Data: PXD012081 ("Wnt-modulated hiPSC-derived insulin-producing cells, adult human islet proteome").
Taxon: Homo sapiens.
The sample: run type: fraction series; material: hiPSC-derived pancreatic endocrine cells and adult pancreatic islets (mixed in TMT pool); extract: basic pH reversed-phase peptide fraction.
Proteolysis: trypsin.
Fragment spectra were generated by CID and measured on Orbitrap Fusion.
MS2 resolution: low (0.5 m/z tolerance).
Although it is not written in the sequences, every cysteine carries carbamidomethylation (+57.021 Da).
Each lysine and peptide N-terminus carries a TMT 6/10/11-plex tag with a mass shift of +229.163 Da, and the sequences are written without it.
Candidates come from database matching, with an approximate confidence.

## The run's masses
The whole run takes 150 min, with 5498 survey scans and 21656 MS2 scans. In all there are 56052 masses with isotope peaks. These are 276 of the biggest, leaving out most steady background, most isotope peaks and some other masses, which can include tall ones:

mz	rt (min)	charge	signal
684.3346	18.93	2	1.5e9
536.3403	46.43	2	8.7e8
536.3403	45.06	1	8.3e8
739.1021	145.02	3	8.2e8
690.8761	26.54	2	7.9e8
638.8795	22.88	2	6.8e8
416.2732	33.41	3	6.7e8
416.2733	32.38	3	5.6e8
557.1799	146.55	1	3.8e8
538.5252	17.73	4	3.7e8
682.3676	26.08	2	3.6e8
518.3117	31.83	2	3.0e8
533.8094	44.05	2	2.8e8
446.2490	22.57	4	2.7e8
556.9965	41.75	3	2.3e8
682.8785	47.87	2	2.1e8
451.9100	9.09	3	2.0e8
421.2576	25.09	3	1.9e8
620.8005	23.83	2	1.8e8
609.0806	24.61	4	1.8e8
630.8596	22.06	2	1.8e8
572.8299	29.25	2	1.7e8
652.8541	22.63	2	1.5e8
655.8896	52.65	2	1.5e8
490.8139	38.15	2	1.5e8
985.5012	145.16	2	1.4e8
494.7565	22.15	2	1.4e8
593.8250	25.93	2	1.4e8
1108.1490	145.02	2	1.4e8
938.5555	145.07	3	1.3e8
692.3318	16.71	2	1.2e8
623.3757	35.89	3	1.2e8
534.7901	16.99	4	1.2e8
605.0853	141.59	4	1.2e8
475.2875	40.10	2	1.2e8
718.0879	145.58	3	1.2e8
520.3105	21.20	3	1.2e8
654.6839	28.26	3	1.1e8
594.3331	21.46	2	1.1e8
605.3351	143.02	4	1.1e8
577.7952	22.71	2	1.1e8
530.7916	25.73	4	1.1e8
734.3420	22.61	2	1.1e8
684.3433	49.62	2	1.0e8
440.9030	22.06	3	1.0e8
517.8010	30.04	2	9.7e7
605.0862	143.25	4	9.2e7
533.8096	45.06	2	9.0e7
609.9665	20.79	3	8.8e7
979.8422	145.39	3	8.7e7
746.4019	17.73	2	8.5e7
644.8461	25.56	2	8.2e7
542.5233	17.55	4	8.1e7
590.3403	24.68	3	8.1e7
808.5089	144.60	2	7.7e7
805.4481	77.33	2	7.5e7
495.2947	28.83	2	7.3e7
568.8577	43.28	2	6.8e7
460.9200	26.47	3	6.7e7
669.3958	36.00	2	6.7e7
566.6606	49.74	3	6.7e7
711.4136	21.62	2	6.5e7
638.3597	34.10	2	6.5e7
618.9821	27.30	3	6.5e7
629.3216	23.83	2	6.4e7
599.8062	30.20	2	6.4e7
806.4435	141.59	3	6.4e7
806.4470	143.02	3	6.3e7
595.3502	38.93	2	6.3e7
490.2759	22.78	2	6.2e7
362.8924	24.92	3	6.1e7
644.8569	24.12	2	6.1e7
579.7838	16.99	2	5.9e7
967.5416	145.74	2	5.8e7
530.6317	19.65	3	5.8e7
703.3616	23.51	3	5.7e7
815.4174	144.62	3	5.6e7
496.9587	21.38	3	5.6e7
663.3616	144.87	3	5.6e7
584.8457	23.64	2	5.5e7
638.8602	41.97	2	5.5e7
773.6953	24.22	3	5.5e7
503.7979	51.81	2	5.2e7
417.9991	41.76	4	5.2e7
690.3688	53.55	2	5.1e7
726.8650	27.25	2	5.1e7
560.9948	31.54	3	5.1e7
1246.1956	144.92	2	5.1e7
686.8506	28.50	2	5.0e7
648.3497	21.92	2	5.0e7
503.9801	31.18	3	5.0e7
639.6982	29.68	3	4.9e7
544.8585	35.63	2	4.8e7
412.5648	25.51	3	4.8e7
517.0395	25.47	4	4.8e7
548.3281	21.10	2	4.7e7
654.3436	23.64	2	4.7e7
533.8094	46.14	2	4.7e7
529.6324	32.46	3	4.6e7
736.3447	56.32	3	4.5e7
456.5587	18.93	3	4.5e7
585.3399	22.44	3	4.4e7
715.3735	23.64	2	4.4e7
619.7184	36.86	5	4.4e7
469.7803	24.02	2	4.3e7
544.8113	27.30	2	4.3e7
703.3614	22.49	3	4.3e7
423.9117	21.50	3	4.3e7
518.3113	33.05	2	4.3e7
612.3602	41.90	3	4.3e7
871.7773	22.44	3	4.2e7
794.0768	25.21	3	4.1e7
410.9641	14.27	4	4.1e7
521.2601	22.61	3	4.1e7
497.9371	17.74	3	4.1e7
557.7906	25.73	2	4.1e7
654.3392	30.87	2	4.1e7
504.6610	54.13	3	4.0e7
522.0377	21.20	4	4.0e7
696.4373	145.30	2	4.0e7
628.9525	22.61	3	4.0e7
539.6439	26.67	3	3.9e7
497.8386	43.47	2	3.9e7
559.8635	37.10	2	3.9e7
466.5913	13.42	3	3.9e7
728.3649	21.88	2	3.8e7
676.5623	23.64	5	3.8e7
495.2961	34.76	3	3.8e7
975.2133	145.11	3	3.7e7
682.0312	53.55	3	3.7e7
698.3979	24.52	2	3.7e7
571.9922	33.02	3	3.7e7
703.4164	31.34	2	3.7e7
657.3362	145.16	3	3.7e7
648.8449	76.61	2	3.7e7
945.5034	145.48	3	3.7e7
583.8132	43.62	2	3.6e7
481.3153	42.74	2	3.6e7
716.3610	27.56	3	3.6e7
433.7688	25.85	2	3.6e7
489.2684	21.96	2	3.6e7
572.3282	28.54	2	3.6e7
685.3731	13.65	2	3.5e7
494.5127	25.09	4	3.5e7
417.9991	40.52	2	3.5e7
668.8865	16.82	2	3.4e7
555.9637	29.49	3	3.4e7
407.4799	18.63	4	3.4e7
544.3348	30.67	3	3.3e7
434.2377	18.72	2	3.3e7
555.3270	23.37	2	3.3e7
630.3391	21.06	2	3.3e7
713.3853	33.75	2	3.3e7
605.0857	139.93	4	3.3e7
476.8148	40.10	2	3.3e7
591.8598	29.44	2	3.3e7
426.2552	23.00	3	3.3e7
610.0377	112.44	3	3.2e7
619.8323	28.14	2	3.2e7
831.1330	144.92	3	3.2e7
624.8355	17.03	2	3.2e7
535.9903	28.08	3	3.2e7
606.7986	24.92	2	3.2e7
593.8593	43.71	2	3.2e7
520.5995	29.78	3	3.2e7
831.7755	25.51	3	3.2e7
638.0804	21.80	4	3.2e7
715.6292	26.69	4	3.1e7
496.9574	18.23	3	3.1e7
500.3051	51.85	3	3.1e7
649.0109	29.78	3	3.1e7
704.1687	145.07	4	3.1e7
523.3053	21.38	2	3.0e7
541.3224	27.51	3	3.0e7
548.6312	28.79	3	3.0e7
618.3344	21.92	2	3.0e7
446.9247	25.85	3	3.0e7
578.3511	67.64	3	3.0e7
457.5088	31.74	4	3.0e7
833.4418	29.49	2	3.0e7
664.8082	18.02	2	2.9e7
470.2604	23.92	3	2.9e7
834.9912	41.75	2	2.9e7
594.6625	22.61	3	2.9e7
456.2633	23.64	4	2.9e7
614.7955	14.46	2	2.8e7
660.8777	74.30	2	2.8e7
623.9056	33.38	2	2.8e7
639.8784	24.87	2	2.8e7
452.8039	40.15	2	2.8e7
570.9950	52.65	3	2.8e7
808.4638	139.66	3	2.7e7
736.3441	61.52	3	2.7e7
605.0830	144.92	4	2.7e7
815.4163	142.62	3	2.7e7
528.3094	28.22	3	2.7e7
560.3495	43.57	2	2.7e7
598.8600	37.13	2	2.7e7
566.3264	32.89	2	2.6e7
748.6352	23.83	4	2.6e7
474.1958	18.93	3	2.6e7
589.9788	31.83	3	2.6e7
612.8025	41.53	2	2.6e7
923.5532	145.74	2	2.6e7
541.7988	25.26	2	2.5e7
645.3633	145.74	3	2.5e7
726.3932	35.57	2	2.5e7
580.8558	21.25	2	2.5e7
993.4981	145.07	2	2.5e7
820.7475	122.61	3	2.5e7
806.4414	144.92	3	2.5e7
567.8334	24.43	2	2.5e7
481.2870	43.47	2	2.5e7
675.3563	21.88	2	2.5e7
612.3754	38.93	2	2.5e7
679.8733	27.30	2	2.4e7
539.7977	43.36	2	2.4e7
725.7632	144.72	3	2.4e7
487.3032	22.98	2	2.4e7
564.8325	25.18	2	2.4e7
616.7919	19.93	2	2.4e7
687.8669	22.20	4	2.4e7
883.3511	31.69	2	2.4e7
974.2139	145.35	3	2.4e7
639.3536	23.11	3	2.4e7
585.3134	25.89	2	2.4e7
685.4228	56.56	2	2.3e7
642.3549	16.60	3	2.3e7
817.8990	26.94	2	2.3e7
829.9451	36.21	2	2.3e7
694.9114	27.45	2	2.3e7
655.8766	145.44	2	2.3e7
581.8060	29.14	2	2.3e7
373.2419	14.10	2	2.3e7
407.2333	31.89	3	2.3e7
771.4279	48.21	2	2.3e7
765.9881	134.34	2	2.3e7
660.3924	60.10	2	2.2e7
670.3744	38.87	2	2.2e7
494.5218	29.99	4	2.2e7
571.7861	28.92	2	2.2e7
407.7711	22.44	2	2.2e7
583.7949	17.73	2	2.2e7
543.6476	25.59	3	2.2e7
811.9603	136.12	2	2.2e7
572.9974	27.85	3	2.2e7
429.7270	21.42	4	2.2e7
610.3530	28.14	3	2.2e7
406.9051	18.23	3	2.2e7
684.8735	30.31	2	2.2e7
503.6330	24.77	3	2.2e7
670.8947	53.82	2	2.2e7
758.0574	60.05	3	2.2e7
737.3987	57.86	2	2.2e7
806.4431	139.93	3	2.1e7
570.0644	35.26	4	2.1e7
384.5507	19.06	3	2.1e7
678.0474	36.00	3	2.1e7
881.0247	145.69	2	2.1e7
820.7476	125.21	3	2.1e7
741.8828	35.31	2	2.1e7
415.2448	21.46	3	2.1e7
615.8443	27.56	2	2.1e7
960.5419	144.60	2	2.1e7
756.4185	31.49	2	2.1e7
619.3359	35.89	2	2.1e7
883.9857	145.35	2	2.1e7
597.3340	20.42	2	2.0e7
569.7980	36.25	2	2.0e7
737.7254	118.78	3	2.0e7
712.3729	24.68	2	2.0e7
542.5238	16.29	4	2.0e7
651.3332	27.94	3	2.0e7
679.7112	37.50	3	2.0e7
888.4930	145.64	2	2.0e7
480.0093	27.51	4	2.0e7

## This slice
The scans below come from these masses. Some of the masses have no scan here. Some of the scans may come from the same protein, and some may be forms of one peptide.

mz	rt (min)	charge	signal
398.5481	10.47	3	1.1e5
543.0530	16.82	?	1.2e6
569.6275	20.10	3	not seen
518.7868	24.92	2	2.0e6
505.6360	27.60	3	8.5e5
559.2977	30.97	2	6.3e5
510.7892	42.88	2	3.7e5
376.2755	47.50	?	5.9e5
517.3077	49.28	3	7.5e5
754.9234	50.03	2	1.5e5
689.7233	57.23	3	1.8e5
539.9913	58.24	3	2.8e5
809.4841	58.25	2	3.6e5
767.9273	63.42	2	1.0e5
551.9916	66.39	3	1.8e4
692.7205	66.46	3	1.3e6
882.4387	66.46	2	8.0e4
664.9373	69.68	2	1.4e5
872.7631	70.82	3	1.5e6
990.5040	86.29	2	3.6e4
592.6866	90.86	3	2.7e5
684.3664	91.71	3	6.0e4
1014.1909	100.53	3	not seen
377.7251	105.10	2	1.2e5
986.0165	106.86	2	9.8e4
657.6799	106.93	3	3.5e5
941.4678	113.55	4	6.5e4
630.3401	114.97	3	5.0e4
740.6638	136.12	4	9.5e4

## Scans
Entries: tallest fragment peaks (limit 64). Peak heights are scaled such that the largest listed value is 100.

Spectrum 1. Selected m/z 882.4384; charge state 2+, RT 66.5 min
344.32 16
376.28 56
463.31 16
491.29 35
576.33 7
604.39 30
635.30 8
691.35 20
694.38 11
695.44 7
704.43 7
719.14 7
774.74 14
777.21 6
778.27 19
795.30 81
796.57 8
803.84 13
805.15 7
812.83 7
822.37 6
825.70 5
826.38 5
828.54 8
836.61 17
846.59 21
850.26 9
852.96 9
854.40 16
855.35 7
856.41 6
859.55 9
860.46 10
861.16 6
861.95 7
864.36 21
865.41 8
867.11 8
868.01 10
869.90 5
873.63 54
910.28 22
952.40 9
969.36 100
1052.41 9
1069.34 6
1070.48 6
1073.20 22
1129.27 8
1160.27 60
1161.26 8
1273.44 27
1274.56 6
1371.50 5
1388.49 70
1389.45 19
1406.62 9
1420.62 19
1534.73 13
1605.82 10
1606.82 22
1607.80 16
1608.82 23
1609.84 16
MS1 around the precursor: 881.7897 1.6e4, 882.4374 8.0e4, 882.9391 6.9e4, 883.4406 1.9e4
Interpretation: NFLSYDCGSDK (99%)
From: UL16-binding protein 3 (ULBP3, Q9BZM4)
Annotated peaks: b1 344.32; y1 376.28; a2 463.31; y2 or b2 491.29; a3 576.33; b3 604.39; y4 635.30; b4 691.35; y5-H2O 777.21; y5-NH3 778.27; y5 795.30; a5 826.38; b5 854.40; b5 isotope 855.35; precursor-H2O++ 873.63; y6 910.28; b6-NH3 952.40; b6 969.36; y7 1073.20; b7 1129.27; y8 1160.27; y8 isotope 1161.26; y9 or b9 1273.44; b10-NH3 1371.50; b10 1388.49; b10 isotope 1389.45; y10 1420.62

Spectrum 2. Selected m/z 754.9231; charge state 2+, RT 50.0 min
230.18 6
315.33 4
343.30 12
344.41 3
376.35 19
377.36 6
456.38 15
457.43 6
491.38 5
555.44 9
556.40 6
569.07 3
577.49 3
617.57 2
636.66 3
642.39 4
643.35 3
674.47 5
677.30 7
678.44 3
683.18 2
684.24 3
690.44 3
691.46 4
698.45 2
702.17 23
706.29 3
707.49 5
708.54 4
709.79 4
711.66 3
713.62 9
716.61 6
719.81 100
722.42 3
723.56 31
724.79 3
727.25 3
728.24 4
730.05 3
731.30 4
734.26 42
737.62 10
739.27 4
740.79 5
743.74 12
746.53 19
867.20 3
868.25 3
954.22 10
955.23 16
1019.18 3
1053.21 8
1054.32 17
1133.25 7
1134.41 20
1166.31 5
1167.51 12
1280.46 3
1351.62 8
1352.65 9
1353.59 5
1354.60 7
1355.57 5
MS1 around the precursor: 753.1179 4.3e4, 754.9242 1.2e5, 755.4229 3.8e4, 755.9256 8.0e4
Interpretation: LIVSCSEDK (99%)
From: POC1 centriolar protein homolog B (POC1B, Q8TC44)
Annotated peaks: a1 315.33; b1 343.30; y1 376.35; y1 isotope 377.36; b2 456.38; b2 isotope 457.43; y2 491.38; b3 555.44; b4 642.39; y4-NH3 690.44; y4 707.49; y6 954.22

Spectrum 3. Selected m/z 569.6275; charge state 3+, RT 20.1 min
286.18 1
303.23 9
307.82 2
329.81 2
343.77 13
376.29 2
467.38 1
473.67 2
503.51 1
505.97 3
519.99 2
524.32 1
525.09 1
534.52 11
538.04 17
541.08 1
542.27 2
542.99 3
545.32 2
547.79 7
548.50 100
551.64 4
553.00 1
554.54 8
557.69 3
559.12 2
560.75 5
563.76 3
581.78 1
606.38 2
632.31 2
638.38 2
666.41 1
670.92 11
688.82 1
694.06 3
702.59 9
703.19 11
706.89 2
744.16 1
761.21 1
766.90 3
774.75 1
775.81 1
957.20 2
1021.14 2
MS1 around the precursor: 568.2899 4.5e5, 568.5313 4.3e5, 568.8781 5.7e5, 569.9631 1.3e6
Interpretation: RQGDLM[Oxidation]ESLEQR (99%)
From: Inhibitor of nuclear factor kappa-B kinase subunit alpha (CHUK, O15111)
Annotated peaks: y2 303.23; b4++ 343.77; b7++ 538.04; precursor-H2O+++ 563.76; y5 632.31; b9++ 638.38; b10-H2O++ 694.06; b10++ 703.19; b11++ 766.90

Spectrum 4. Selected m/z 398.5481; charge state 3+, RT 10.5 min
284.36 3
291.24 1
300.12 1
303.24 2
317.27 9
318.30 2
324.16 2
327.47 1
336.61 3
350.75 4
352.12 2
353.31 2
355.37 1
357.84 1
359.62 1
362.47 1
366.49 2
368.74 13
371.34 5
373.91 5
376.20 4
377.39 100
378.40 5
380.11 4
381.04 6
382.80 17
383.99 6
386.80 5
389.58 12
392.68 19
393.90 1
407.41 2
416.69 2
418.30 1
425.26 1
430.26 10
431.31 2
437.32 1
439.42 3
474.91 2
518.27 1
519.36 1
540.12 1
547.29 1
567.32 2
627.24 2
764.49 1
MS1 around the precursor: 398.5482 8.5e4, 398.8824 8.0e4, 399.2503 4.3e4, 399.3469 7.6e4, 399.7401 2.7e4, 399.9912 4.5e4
Interpretation: M[Oxidation]YSHIAAR (98%)
From: Unhealthy ribosome biogenesis protein 2 homolog (URB2, Q14146)
Annotated peaks: y5++ 284.36; y3 317.27; b4-H2O++ 373.91; b1 377.39; b1 isotope 378.40; b4++ 382.80; precursor-H2O+++ 392.68; y4 430.26; y4 isotope 431.31; b5++ 439.42

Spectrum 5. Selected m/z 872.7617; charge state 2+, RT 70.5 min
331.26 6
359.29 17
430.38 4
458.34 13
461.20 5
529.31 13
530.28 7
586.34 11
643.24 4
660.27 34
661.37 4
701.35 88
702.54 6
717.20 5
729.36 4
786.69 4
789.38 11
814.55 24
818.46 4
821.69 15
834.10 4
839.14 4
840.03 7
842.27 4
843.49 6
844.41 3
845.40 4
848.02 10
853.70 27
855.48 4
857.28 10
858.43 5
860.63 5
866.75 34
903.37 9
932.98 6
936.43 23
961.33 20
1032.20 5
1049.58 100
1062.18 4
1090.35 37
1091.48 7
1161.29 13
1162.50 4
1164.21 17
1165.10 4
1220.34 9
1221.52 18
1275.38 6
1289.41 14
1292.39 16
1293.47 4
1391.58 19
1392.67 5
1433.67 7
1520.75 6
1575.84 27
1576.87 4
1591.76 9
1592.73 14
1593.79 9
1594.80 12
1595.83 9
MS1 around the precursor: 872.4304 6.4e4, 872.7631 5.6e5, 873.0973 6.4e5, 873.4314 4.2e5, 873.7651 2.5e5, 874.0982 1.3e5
Interpretation: not identified

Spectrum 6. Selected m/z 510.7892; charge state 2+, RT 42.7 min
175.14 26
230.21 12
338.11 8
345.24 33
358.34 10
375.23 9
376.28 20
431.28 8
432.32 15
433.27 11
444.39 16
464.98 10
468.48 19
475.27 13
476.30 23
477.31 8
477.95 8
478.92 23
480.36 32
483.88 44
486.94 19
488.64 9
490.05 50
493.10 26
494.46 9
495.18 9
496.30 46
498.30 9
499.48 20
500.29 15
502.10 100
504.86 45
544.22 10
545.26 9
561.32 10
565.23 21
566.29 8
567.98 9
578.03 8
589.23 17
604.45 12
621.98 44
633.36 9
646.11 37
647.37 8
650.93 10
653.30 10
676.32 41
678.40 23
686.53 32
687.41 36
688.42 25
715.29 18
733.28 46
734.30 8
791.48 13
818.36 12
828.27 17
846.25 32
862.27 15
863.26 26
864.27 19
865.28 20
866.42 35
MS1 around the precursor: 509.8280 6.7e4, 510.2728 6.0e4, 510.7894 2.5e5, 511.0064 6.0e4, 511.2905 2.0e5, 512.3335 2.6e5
Interpretation: DMLGSLR (99%)
From: Cdc42 effector protein 4 (CDC42EP4, Q9H3Q1)
Annotated peaks: y1 175.14; b1 345.24; y3 375.23; y4 432.32; b2 476.30; b2 isotope 477.31; precursor-H2O++ 502.10; a3 561.32; b3 589.23; b4 646.11; y6 676.32; b5-H2O 715.29; b5 733.28; b5 isotope 734.30; b6 846.25

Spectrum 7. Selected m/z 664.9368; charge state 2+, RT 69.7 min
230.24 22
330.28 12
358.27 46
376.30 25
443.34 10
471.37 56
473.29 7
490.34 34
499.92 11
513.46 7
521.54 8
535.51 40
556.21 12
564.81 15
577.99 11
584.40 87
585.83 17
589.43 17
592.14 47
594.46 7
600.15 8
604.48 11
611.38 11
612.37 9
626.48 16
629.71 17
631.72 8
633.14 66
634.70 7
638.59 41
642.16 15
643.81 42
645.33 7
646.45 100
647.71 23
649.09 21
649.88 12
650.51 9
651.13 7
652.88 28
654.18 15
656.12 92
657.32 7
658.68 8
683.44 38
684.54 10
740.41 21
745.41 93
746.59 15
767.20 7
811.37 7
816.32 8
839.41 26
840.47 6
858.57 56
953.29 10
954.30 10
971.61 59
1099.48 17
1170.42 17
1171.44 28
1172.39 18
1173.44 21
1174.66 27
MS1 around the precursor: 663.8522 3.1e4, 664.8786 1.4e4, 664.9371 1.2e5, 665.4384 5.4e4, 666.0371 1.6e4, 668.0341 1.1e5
Interpretation: QLIVGVNK (60%); QILVGVNK (40%)
Mass alone cannot separate the I and L versions.
From: Elongation factor 1-alpha 1 (EEF1A1, P68104) (or a close relative)
Annotated peaks, assuming the first: a1 330.28; b1 358.27; y1 376.30; a2 443.34; b2 471.37; y2-NH3 473.29; y2 490.34; b3 584.40; y3 589.43; y4 646.45; precursor-H2O++ 656.12; b4 683.44; b4 isotope 684.54; b5 740.41; y5 745.41; y5 isotope 746.59; b6 839.41; b6 isotope 840.47; y6 858.57; y7 971.61

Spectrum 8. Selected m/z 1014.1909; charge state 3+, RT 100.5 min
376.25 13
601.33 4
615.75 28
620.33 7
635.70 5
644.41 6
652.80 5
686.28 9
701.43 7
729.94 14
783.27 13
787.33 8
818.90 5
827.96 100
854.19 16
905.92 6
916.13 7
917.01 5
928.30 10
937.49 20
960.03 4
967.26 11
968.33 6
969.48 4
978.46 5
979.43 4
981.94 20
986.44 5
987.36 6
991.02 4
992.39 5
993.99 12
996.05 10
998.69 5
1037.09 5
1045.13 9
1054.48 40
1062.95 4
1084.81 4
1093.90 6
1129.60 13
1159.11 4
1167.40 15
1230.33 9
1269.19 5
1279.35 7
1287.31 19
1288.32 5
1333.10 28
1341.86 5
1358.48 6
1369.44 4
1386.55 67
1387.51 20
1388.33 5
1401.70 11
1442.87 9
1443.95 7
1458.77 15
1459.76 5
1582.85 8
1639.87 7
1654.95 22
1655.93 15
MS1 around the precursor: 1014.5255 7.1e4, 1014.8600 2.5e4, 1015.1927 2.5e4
Interpretation: QEQATEENAGVPVGPHLSLAYEDK (99%)
From: Paired amphipathic helix protein Sin3a (SIN3A, Q96ST3)
Annotated peaks: y1 376.25; b9++ 615.75; y3 620.33; y9++ 652.80; b4 686.28; y10++ 701.43; y11++ 729.94; y4 783.27; b5 787.33; y13-H2O++ 818.90; y13++ 827.96; y5 854.19; y15++ 905.92; b16-H2O++ 928.30; b16++ 937.49; y6 967.26; y6 isotope 968.33; b17++ 993.99; y17++ 998.69; y7 1054.48; y18++ 1062.95; b19++ 1093.90; b20++ 1129.60; y8 1167.40; b9 1230.33; b10 1287.31; b10 isotope 1288.32; b23++ or y23-H2O++ 1333.10; b11-NH3 1369.44; b11 1386.55; b11 isotope 1387.51; y10 1401.70; y11 1458.77; y11 isotope 1459.76; b13 1582.85; b14 1639.87; y13 1654.95; y13 isotope 1655.93

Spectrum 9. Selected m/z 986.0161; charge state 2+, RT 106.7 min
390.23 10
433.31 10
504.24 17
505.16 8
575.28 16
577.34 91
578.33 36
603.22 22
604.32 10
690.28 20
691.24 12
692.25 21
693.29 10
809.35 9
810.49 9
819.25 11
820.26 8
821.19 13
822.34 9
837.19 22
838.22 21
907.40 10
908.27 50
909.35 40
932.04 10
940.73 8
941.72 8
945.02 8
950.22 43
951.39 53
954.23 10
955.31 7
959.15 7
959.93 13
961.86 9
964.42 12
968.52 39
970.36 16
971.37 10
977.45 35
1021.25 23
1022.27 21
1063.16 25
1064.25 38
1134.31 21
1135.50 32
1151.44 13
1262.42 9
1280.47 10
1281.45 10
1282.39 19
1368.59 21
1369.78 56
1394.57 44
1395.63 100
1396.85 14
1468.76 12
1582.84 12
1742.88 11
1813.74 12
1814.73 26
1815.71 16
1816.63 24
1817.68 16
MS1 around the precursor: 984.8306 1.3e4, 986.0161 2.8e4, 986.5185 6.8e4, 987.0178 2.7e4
Interpretation: CNVSFLLSEDGSGK (99%)
From: Hexokinase-1 (HK1, P19367)
Annotated peaks: b1 390.23; y2 433.31; b2 504.24; b2 isotope 505.16; a3 575.28; y4 577.34; y4 isotope 578.33; b3 603.22; b3 isotope 604.32; b4 690.28; y5 692.25; y5 isotope 693.29; a5 809.35; b5-H2O 819.25; y6 821.19; y6 isotope 822.34; b5 837.19; y7 908.27; b6 950.22; y8 1021.25; y9 1134.31; b9-NH3 1262.42; y11 1368.59; b10 1394.57

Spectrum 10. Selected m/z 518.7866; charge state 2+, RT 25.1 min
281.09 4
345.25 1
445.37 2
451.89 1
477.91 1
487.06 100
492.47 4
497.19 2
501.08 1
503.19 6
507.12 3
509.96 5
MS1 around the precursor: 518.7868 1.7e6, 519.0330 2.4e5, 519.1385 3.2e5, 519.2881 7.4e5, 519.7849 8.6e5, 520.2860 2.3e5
Interpretation: DM[Oxidation]LGSLR (90%)
From: Cdc42 effector protein 4 (CDC42EP4, Q9H3Q1)
Annotated peaks: b2 492.47; precursor-H2O++ 509.96

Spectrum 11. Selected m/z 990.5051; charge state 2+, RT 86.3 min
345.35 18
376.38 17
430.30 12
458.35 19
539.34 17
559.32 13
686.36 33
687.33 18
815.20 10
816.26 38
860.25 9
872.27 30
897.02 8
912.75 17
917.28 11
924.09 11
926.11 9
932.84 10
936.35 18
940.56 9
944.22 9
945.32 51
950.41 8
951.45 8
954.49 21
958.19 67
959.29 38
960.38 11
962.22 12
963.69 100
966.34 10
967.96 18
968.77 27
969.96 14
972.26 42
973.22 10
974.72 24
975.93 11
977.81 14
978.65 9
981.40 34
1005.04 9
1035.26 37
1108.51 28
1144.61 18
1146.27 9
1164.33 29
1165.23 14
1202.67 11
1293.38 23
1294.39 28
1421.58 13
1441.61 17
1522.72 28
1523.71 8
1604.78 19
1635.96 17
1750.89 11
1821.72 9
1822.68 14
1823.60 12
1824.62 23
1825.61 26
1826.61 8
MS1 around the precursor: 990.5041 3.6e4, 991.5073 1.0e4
Interpretation: DITQEEYGEFYK (99%)
From: Heat shock protein HSP 90-beta (HSP90AB1, P08238) (or a close relative)
Annotated peaks: a2 430.30; b2 458.35; y2 539.34; b3 559.32; y3 686.36; y4 815.20; b5 816.26; y5 872.27; b6 945.32; precursor-H2O++ 981.40; y6 1035.26; b7 1108.51; y7 1164.33; y7 isotope 1165.23; y8 1293.38; b9 1294.39; y9 1421.58; b10 1441.61; y10 1522.72; y10 isotope 1523.71; b11 1604.78

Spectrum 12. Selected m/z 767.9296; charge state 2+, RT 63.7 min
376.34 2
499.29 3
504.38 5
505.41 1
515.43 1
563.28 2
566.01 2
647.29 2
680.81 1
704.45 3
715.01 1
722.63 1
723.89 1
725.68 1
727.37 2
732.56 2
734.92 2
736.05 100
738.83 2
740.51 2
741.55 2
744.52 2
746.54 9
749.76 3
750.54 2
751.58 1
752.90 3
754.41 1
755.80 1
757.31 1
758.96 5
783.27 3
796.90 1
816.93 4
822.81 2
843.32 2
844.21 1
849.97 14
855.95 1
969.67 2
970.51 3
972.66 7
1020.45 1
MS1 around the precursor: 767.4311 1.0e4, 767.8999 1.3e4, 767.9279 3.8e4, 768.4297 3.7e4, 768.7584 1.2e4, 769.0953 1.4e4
Interpretation: M[Oxidation]ADGSTALILAAR (60%)
From: Neurogenic locus notch homolog protein 3 (NOTCH3, Q9UM47), if the peptide is right
Annotated peaks: y7 727.37; precursor-H2O++ 758.96; y10 972.66

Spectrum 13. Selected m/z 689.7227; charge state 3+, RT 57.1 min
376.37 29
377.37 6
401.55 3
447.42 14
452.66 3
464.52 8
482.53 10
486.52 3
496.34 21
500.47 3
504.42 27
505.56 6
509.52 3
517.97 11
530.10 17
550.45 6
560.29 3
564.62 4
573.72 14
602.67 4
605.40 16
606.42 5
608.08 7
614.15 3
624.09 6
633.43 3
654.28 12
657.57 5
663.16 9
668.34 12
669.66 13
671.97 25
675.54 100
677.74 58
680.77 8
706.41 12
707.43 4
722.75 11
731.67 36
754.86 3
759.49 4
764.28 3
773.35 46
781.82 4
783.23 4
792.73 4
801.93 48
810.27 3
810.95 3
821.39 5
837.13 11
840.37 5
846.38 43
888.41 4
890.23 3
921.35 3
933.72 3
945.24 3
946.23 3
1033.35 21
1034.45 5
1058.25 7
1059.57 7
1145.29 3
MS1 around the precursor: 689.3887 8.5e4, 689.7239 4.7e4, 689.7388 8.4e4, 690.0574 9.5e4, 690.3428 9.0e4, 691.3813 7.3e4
Interpretation: GNVSTISGLSSQTTGAK at M+1 (99%)
From: Neurobeachin (NBEA, Q8NFP9)
Annotated peaks: y1 376.37; y1 isotope 377.37; y2 447.42; b3 500.47; y3 504.42; y3 isotope 505.56; b9++ 530.10; b10++ 573.72; y4 605.40; y4 isotope 606.42; y11++ 633.43; b12-H2O++ 671.97; y5 706.41; y5 isotope 707.43; b13-H2O++ 722.75; b13++ 731.67; b16-H2O++ 837.13; b16++ 846.38

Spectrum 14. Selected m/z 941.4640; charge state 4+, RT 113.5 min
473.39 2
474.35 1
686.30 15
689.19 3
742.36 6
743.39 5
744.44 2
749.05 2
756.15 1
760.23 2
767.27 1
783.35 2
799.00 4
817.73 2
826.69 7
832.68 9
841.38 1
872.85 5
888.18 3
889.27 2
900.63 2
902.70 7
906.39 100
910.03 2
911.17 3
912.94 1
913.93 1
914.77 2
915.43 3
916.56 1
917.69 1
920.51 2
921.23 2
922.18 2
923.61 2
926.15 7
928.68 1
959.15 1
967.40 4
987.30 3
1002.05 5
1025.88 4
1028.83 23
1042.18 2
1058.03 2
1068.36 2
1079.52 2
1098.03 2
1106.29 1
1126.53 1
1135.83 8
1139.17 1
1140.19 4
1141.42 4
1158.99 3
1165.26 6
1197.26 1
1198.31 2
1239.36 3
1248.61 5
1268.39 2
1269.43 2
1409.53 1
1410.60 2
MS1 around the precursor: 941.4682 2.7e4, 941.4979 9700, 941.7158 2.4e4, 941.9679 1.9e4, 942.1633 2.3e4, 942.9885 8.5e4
Interpretation: DGSKPLLCHYM[Oxidation]M[Oxidation]PDEETPLAVQACGLSPR (98%)
From: Peroxisomal biogenesis factor 3 (PEX3, P56589)
Annotated peaks: y6 689.19; y7-H2O 742.36; y7 760.23; b17+++ 832.68; y17++ 920.51; a6 1028.83; b26+++ 1135.83; y24++ 1410.60

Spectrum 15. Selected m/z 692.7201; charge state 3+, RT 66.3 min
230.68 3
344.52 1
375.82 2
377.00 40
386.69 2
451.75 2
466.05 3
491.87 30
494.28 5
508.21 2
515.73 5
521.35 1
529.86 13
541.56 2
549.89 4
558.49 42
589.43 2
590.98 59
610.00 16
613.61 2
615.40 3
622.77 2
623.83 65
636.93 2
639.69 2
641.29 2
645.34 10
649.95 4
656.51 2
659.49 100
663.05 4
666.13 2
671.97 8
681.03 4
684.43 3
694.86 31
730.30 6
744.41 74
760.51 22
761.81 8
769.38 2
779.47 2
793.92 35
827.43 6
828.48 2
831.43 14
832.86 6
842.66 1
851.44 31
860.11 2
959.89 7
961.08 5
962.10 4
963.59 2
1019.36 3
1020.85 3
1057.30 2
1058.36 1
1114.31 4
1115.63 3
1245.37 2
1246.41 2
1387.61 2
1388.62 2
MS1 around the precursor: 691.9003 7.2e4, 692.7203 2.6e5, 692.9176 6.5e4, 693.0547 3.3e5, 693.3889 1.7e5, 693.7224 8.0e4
Interpretation: RAAQLCGAGMAAVVDK (95%)
From: Hexokinase-1 (HK1, P19367)
Annotated peaks: y11-H2O++ 645.34; b11-H2O++ 649.95; y5 760.51; b5 769.38; b14++ 793.92; y6 831.43; b15++ 851.44; b12 1387.61; b12 isotope 1388.62

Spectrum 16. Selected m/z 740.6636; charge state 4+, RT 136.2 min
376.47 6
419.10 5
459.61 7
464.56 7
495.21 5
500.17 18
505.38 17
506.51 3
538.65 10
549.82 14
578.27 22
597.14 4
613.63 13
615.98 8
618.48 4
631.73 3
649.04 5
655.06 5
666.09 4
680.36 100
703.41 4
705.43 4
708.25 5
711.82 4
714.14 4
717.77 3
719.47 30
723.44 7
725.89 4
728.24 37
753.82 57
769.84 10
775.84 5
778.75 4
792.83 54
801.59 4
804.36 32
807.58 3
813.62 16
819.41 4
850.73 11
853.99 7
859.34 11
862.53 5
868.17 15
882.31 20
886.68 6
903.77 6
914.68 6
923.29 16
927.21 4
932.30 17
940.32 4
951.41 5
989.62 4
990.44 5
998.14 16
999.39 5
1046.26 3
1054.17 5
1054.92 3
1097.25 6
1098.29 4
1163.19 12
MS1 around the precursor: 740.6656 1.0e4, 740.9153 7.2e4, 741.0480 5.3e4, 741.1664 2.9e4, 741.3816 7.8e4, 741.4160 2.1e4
Interpretation: FQYCVAVGAQTFPSVSAPSKK (99%)
From: Double-stranded RNA-specific adenosine deaminase (ADAR, P55265)
Annotated peaks: b2 505.38; b2 isotope 506.51; y6++ 538.65; y9++ 680.36; b11++ 728.24; y10++ 753.82; b12-H2O++ 792.83; b12++ 801.59; y11++ 804.36; y12++ 868.17; y13++ 903.77; y14-H2O++ 923.29; y14++ 932.30

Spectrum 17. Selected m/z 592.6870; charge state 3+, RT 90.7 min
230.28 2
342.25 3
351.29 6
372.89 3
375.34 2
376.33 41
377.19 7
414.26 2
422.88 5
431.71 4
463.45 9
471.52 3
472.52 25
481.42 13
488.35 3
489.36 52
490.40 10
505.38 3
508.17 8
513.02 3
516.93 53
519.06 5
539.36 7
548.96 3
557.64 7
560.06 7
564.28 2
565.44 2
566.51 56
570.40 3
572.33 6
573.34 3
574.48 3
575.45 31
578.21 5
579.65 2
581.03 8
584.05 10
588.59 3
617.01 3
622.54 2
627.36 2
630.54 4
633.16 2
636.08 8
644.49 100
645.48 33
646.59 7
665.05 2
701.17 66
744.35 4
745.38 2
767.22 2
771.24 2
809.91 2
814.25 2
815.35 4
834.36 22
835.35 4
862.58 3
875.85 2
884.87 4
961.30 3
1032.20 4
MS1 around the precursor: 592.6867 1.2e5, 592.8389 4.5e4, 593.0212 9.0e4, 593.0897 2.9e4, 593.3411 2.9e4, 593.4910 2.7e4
Interpretation: DMRQ[Deamidated]TVAVGVIK (70%); DMR[Deamidated]QTVAVGVIK (15%)
Too few site-determining ions to place the modification firmly.
From: Elongation factor 1-alpha 1 (EEF1A1, P68104) (or a close relative)
Annotated peaks, assuming the first: y1 376.33; y1 isotope 377.19; b6++ 481.42; y2 489.36; y2 isotope 490.40; b7++ 516.93; b8++ 566.51; y3-H2O 570.40; y3 588.59; b10++ 644.49; b11++ 701.17; a5 834.36; b5 862.58

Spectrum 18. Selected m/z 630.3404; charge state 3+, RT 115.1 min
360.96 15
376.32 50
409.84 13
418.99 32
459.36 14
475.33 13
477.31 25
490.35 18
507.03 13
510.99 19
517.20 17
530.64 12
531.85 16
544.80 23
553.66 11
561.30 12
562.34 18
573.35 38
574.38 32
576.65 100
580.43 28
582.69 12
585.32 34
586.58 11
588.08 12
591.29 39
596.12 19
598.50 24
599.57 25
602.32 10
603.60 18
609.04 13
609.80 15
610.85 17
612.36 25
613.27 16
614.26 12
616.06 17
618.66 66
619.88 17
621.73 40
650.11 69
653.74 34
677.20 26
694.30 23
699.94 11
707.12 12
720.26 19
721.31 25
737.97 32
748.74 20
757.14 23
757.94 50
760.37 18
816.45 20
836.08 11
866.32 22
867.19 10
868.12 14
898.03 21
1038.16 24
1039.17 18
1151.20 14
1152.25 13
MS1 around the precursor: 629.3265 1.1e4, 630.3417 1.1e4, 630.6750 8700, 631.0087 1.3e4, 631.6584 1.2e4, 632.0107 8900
Interpretation: QYESVSDLFNTK (99%)
From: Nesprin-2 (SYNE2, Q8WXH0)
Annotated peaks: y1 376.32; y2 477.31; y8++ or b8++ 576.65; y3 591.29; b3 or b9++ 650.11; b4-NH3 or y4-H2O 720.26; y4-NH3 721.31

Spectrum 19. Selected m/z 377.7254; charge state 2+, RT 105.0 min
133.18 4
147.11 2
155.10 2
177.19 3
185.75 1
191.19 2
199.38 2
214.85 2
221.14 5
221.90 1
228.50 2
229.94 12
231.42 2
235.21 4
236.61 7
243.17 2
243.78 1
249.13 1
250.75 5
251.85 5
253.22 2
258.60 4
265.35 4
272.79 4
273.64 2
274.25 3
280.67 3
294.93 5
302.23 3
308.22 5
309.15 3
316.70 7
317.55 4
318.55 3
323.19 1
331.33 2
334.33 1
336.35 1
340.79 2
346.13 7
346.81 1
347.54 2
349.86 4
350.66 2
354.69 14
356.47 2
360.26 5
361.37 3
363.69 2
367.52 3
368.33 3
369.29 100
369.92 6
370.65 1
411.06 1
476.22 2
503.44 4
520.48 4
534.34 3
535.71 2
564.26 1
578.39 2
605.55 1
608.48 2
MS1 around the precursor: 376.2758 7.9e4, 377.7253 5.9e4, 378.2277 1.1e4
Interpretation: not identified

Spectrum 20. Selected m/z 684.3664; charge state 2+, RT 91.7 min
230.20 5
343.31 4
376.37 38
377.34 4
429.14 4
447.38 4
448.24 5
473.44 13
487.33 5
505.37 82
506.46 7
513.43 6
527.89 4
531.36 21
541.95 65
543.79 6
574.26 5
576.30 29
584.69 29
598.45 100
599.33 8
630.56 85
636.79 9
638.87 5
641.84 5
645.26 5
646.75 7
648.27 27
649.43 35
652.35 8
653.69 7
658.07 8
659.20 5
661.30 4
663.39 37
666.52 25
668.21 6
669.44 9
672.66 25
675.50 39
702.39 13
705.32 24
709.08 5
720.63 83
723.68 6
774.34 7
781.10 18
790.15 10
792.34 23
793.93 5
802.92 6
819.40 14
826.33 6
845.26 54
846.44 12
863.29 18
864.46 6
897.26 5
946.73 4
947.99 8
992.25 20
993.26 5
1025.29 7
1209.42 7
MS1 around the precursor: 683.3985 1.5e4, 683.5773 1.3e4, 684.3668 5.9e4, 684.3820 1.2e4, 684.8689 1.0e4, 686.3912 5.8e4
Interpretation: no reliable match

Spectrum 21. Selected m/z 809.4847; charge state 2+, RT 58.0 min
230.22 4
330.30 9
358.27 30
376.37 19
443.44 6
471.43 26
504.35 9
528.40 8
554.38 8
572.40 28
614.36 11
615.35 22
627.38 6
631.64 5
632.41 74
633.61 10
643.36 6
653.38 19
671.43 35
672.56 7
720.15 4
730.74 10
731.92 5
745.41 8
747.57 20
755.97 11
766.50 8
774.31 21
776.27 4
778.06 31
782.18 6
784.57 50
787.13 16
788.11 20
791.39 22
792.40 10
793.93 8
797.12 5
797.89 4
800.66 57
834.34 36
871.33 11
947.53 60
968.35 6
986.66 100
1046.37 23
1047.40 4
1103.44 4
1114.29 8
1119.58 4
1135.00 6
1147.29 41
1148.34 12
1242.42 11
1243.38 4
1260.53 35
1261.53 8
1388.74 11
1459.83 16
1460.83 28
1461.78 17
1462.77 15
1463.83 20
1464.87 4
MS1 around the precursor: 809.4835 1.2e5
Interpretation: QLTVLSDQQK (99%)
From: Exportin-T (XPOT, O43592)
Annotated peaks: a1 330.30; b1 358.27; y1 376.37; a2 443.44; b2 471.43; y2 504.35; b3-H2O 554.38; b3 572.40; y3-H2O 614.36; y3-NH3 615.35; y3 632.41; y3 isotope 633.61; a4 643.36; b4-H2O 653.38; b4 671.43; b4 isotope 672.56; y4 747.57; b5-H2O 766.50; b5 784.57; precursor-H2O++ 800.66; y5 834.34; b6 871.33; y6 947.53; b7 986.66; y8 1147.29; y8 isotope 1148.34; y9 1260.53; y9 isotope 1261.53

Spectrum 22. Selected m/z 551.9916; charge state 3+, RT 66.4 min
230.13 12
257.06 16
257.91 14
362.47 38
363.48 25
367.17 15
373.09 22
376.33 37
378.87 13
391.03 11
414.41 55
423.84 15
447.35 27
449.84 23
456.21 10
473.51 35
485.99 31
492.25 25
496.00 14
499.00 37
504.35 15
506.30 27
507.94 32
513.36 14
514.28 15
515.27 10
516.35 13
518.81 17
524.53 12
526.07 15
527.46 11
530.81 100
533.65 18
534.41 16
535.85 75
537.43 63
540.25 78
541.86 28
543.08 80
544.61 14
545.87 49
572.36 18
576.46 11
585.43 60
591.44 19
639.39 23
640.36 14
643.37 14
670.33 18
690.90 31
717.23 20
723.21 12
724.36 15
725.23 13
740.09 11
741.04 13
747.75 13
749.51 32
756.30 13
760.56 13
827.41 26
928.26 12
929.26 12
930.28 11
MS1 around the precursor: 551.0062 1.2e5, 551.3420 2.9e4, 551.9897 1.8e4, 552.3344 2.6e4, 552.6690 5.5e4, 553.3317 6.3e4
Interpretation: LGNQNAALAVQAVR (99%)
From: Arf-GAP with GTPase, ANK repeat and PH domain-containing protein 3 (AGAP3, Q96P47)
Annotated peaks: y8++ 414.41; y9++ or b7++ 449.84; y4-NH3 456.21; y4 473.51; b8++ 506.30; b3 514.28; b9++ 541.86; precursor-H2O+++ 545.87; y5 572.36; b10++ 591.44; y6 643.37; b12++ 690.90; b5 or y7 756.30; b6 or y8 827.41

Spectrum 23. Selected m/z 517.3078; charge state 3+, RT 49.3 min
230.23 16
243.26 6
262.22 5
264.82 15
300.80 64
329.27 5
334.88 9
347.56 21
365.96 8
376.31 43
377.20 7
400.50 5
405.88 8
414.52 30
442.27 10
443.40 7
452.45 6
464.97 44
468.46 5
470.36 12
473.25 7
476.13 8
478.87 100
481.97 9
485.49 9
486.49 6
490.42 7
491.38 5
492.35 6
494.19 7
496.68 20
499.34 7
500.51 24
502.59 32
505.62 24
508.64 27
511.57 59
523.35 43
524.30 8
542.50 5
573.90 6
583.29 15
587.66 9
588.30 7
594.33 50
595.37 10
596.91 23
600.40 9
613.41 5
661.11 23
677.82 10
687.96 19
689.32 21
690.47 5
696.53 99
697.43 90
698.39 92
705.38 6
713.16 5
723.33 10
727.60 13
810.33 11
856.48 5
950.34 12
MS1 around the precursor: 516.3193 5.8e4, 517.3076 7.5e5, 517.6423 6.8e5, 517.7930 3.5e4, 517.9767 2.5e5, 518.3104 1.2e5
Interpretation: VRDINEAFK (99%)
From: Transcription factor E2-alpha (TCF3, P15923) (or a close relative)
Annotated peaks: b2++ 243.26; y2++ 262.22; b3++ 300.80; b1 329.27; y1 376.31; y1 isotope 377.20; b5++ 414.52; y6++ 476.13; b6++ 478.87; b2 485.49; precursor-H2O+++ 511.57; y2 523.35; y2 isotope 524.30; b3-NH3 583.29; y3 594.33; y3 isotope 595.37; b3 600.40; y4-H2O 705.38; y4 723.33

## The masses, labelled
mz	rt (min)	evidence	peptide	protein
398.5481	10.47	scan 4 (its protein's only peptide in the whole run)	M[Oxidation]YSHIAAR	URB2 (rests on one peptide)
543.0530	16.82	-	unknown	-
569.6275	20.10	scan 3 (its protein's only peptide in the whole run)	RQGDLM[Oxidation]ESLEQR	CHUK (rests on one peptide)
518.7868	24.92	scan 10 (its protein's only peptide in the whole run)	DM[Oxidation]LGSLR	CDC42EP4 (rests on one peptide)
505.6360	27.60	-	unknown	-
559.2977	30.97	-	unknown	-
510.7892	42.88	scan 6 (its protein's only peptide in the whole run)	DMLGSLR	CDC42EP4 (rests on one peptide)
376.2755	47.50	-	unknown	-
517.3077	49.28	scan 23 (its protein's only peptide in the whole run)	VRDINEAFK	TCF3 (or a close relative) (rests on one peptide)
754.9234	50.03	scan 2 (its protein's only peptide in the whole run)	LIVSCSEDK	POC1B (rests on one peptide)
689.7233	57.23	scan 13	GNVSTISGLSSQTTGAK at M+1	NBEA
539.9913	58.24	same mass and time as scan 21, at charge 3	QLTVLSDQQK	XPOT
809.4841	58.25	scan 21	QLTVLSDQQK	XPOT
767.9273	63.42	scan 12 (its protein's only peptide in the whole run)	M[Oxidation]ADGSTALILAAR (uncertain)	NOTCH3, if the peptide is right (rests on one peptide)
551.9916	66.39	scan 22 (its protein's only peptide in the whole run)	LGNQNAALAVQAVR	AGAP3 (rests on one peptide)
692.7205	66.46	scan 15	RAAQLCGAGMAAVVDK	HK1
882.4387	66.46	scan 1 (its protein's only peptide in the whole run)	NFLSYDCGSDK	ULBP3 (rests on one peptide)
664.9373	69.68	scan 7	QLIVGVNK (I or L uncertain)	EEF1A1 (or a close relative)
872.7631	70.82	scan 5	unknown	-
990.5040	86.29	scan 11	DITQEEYGEFYK	HSP90AB1 (or a close relative)
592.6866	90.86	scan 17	DMRQ[Deamidated]TVAVGVIK (site uncertain)	EEF1A1 (or a close relative)
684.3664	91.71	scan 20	unknown	-
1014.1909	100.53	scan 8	QEQATEENAGVPVGPHLSLAYEDK	SIN3A
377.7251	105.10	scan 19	unknown	-
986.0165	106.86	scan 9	CNVSFLLSEDGSGK	HK1
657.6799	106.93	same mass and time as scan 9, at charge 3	CNVSFLLSEDGSGK	HK1
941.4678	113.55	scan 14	DGSKPLLCHYM[Oxidation]M[Oxidation]PDEETPLAVQACGLSPR	PEX3
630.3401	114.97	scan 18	QYESVSDLFNTK	SYNE2
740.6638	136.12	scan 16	FQYCVAVGAQTFPSVSAPSKK	ADAR

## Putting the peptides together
- Scans 7 and 17: 2 peptides of Elongation factor 1-alpha 1 (EEF1A1, P68104). These scans cover residues 147-154 and 428-439 of its 462 residues. Each could also come from a close relative.
- Scans 9 and 15: 2 peptides of Hexokinase-1 (HK1, P19367). These scans cover residues 829-844 and 886-899 of its 917 residues.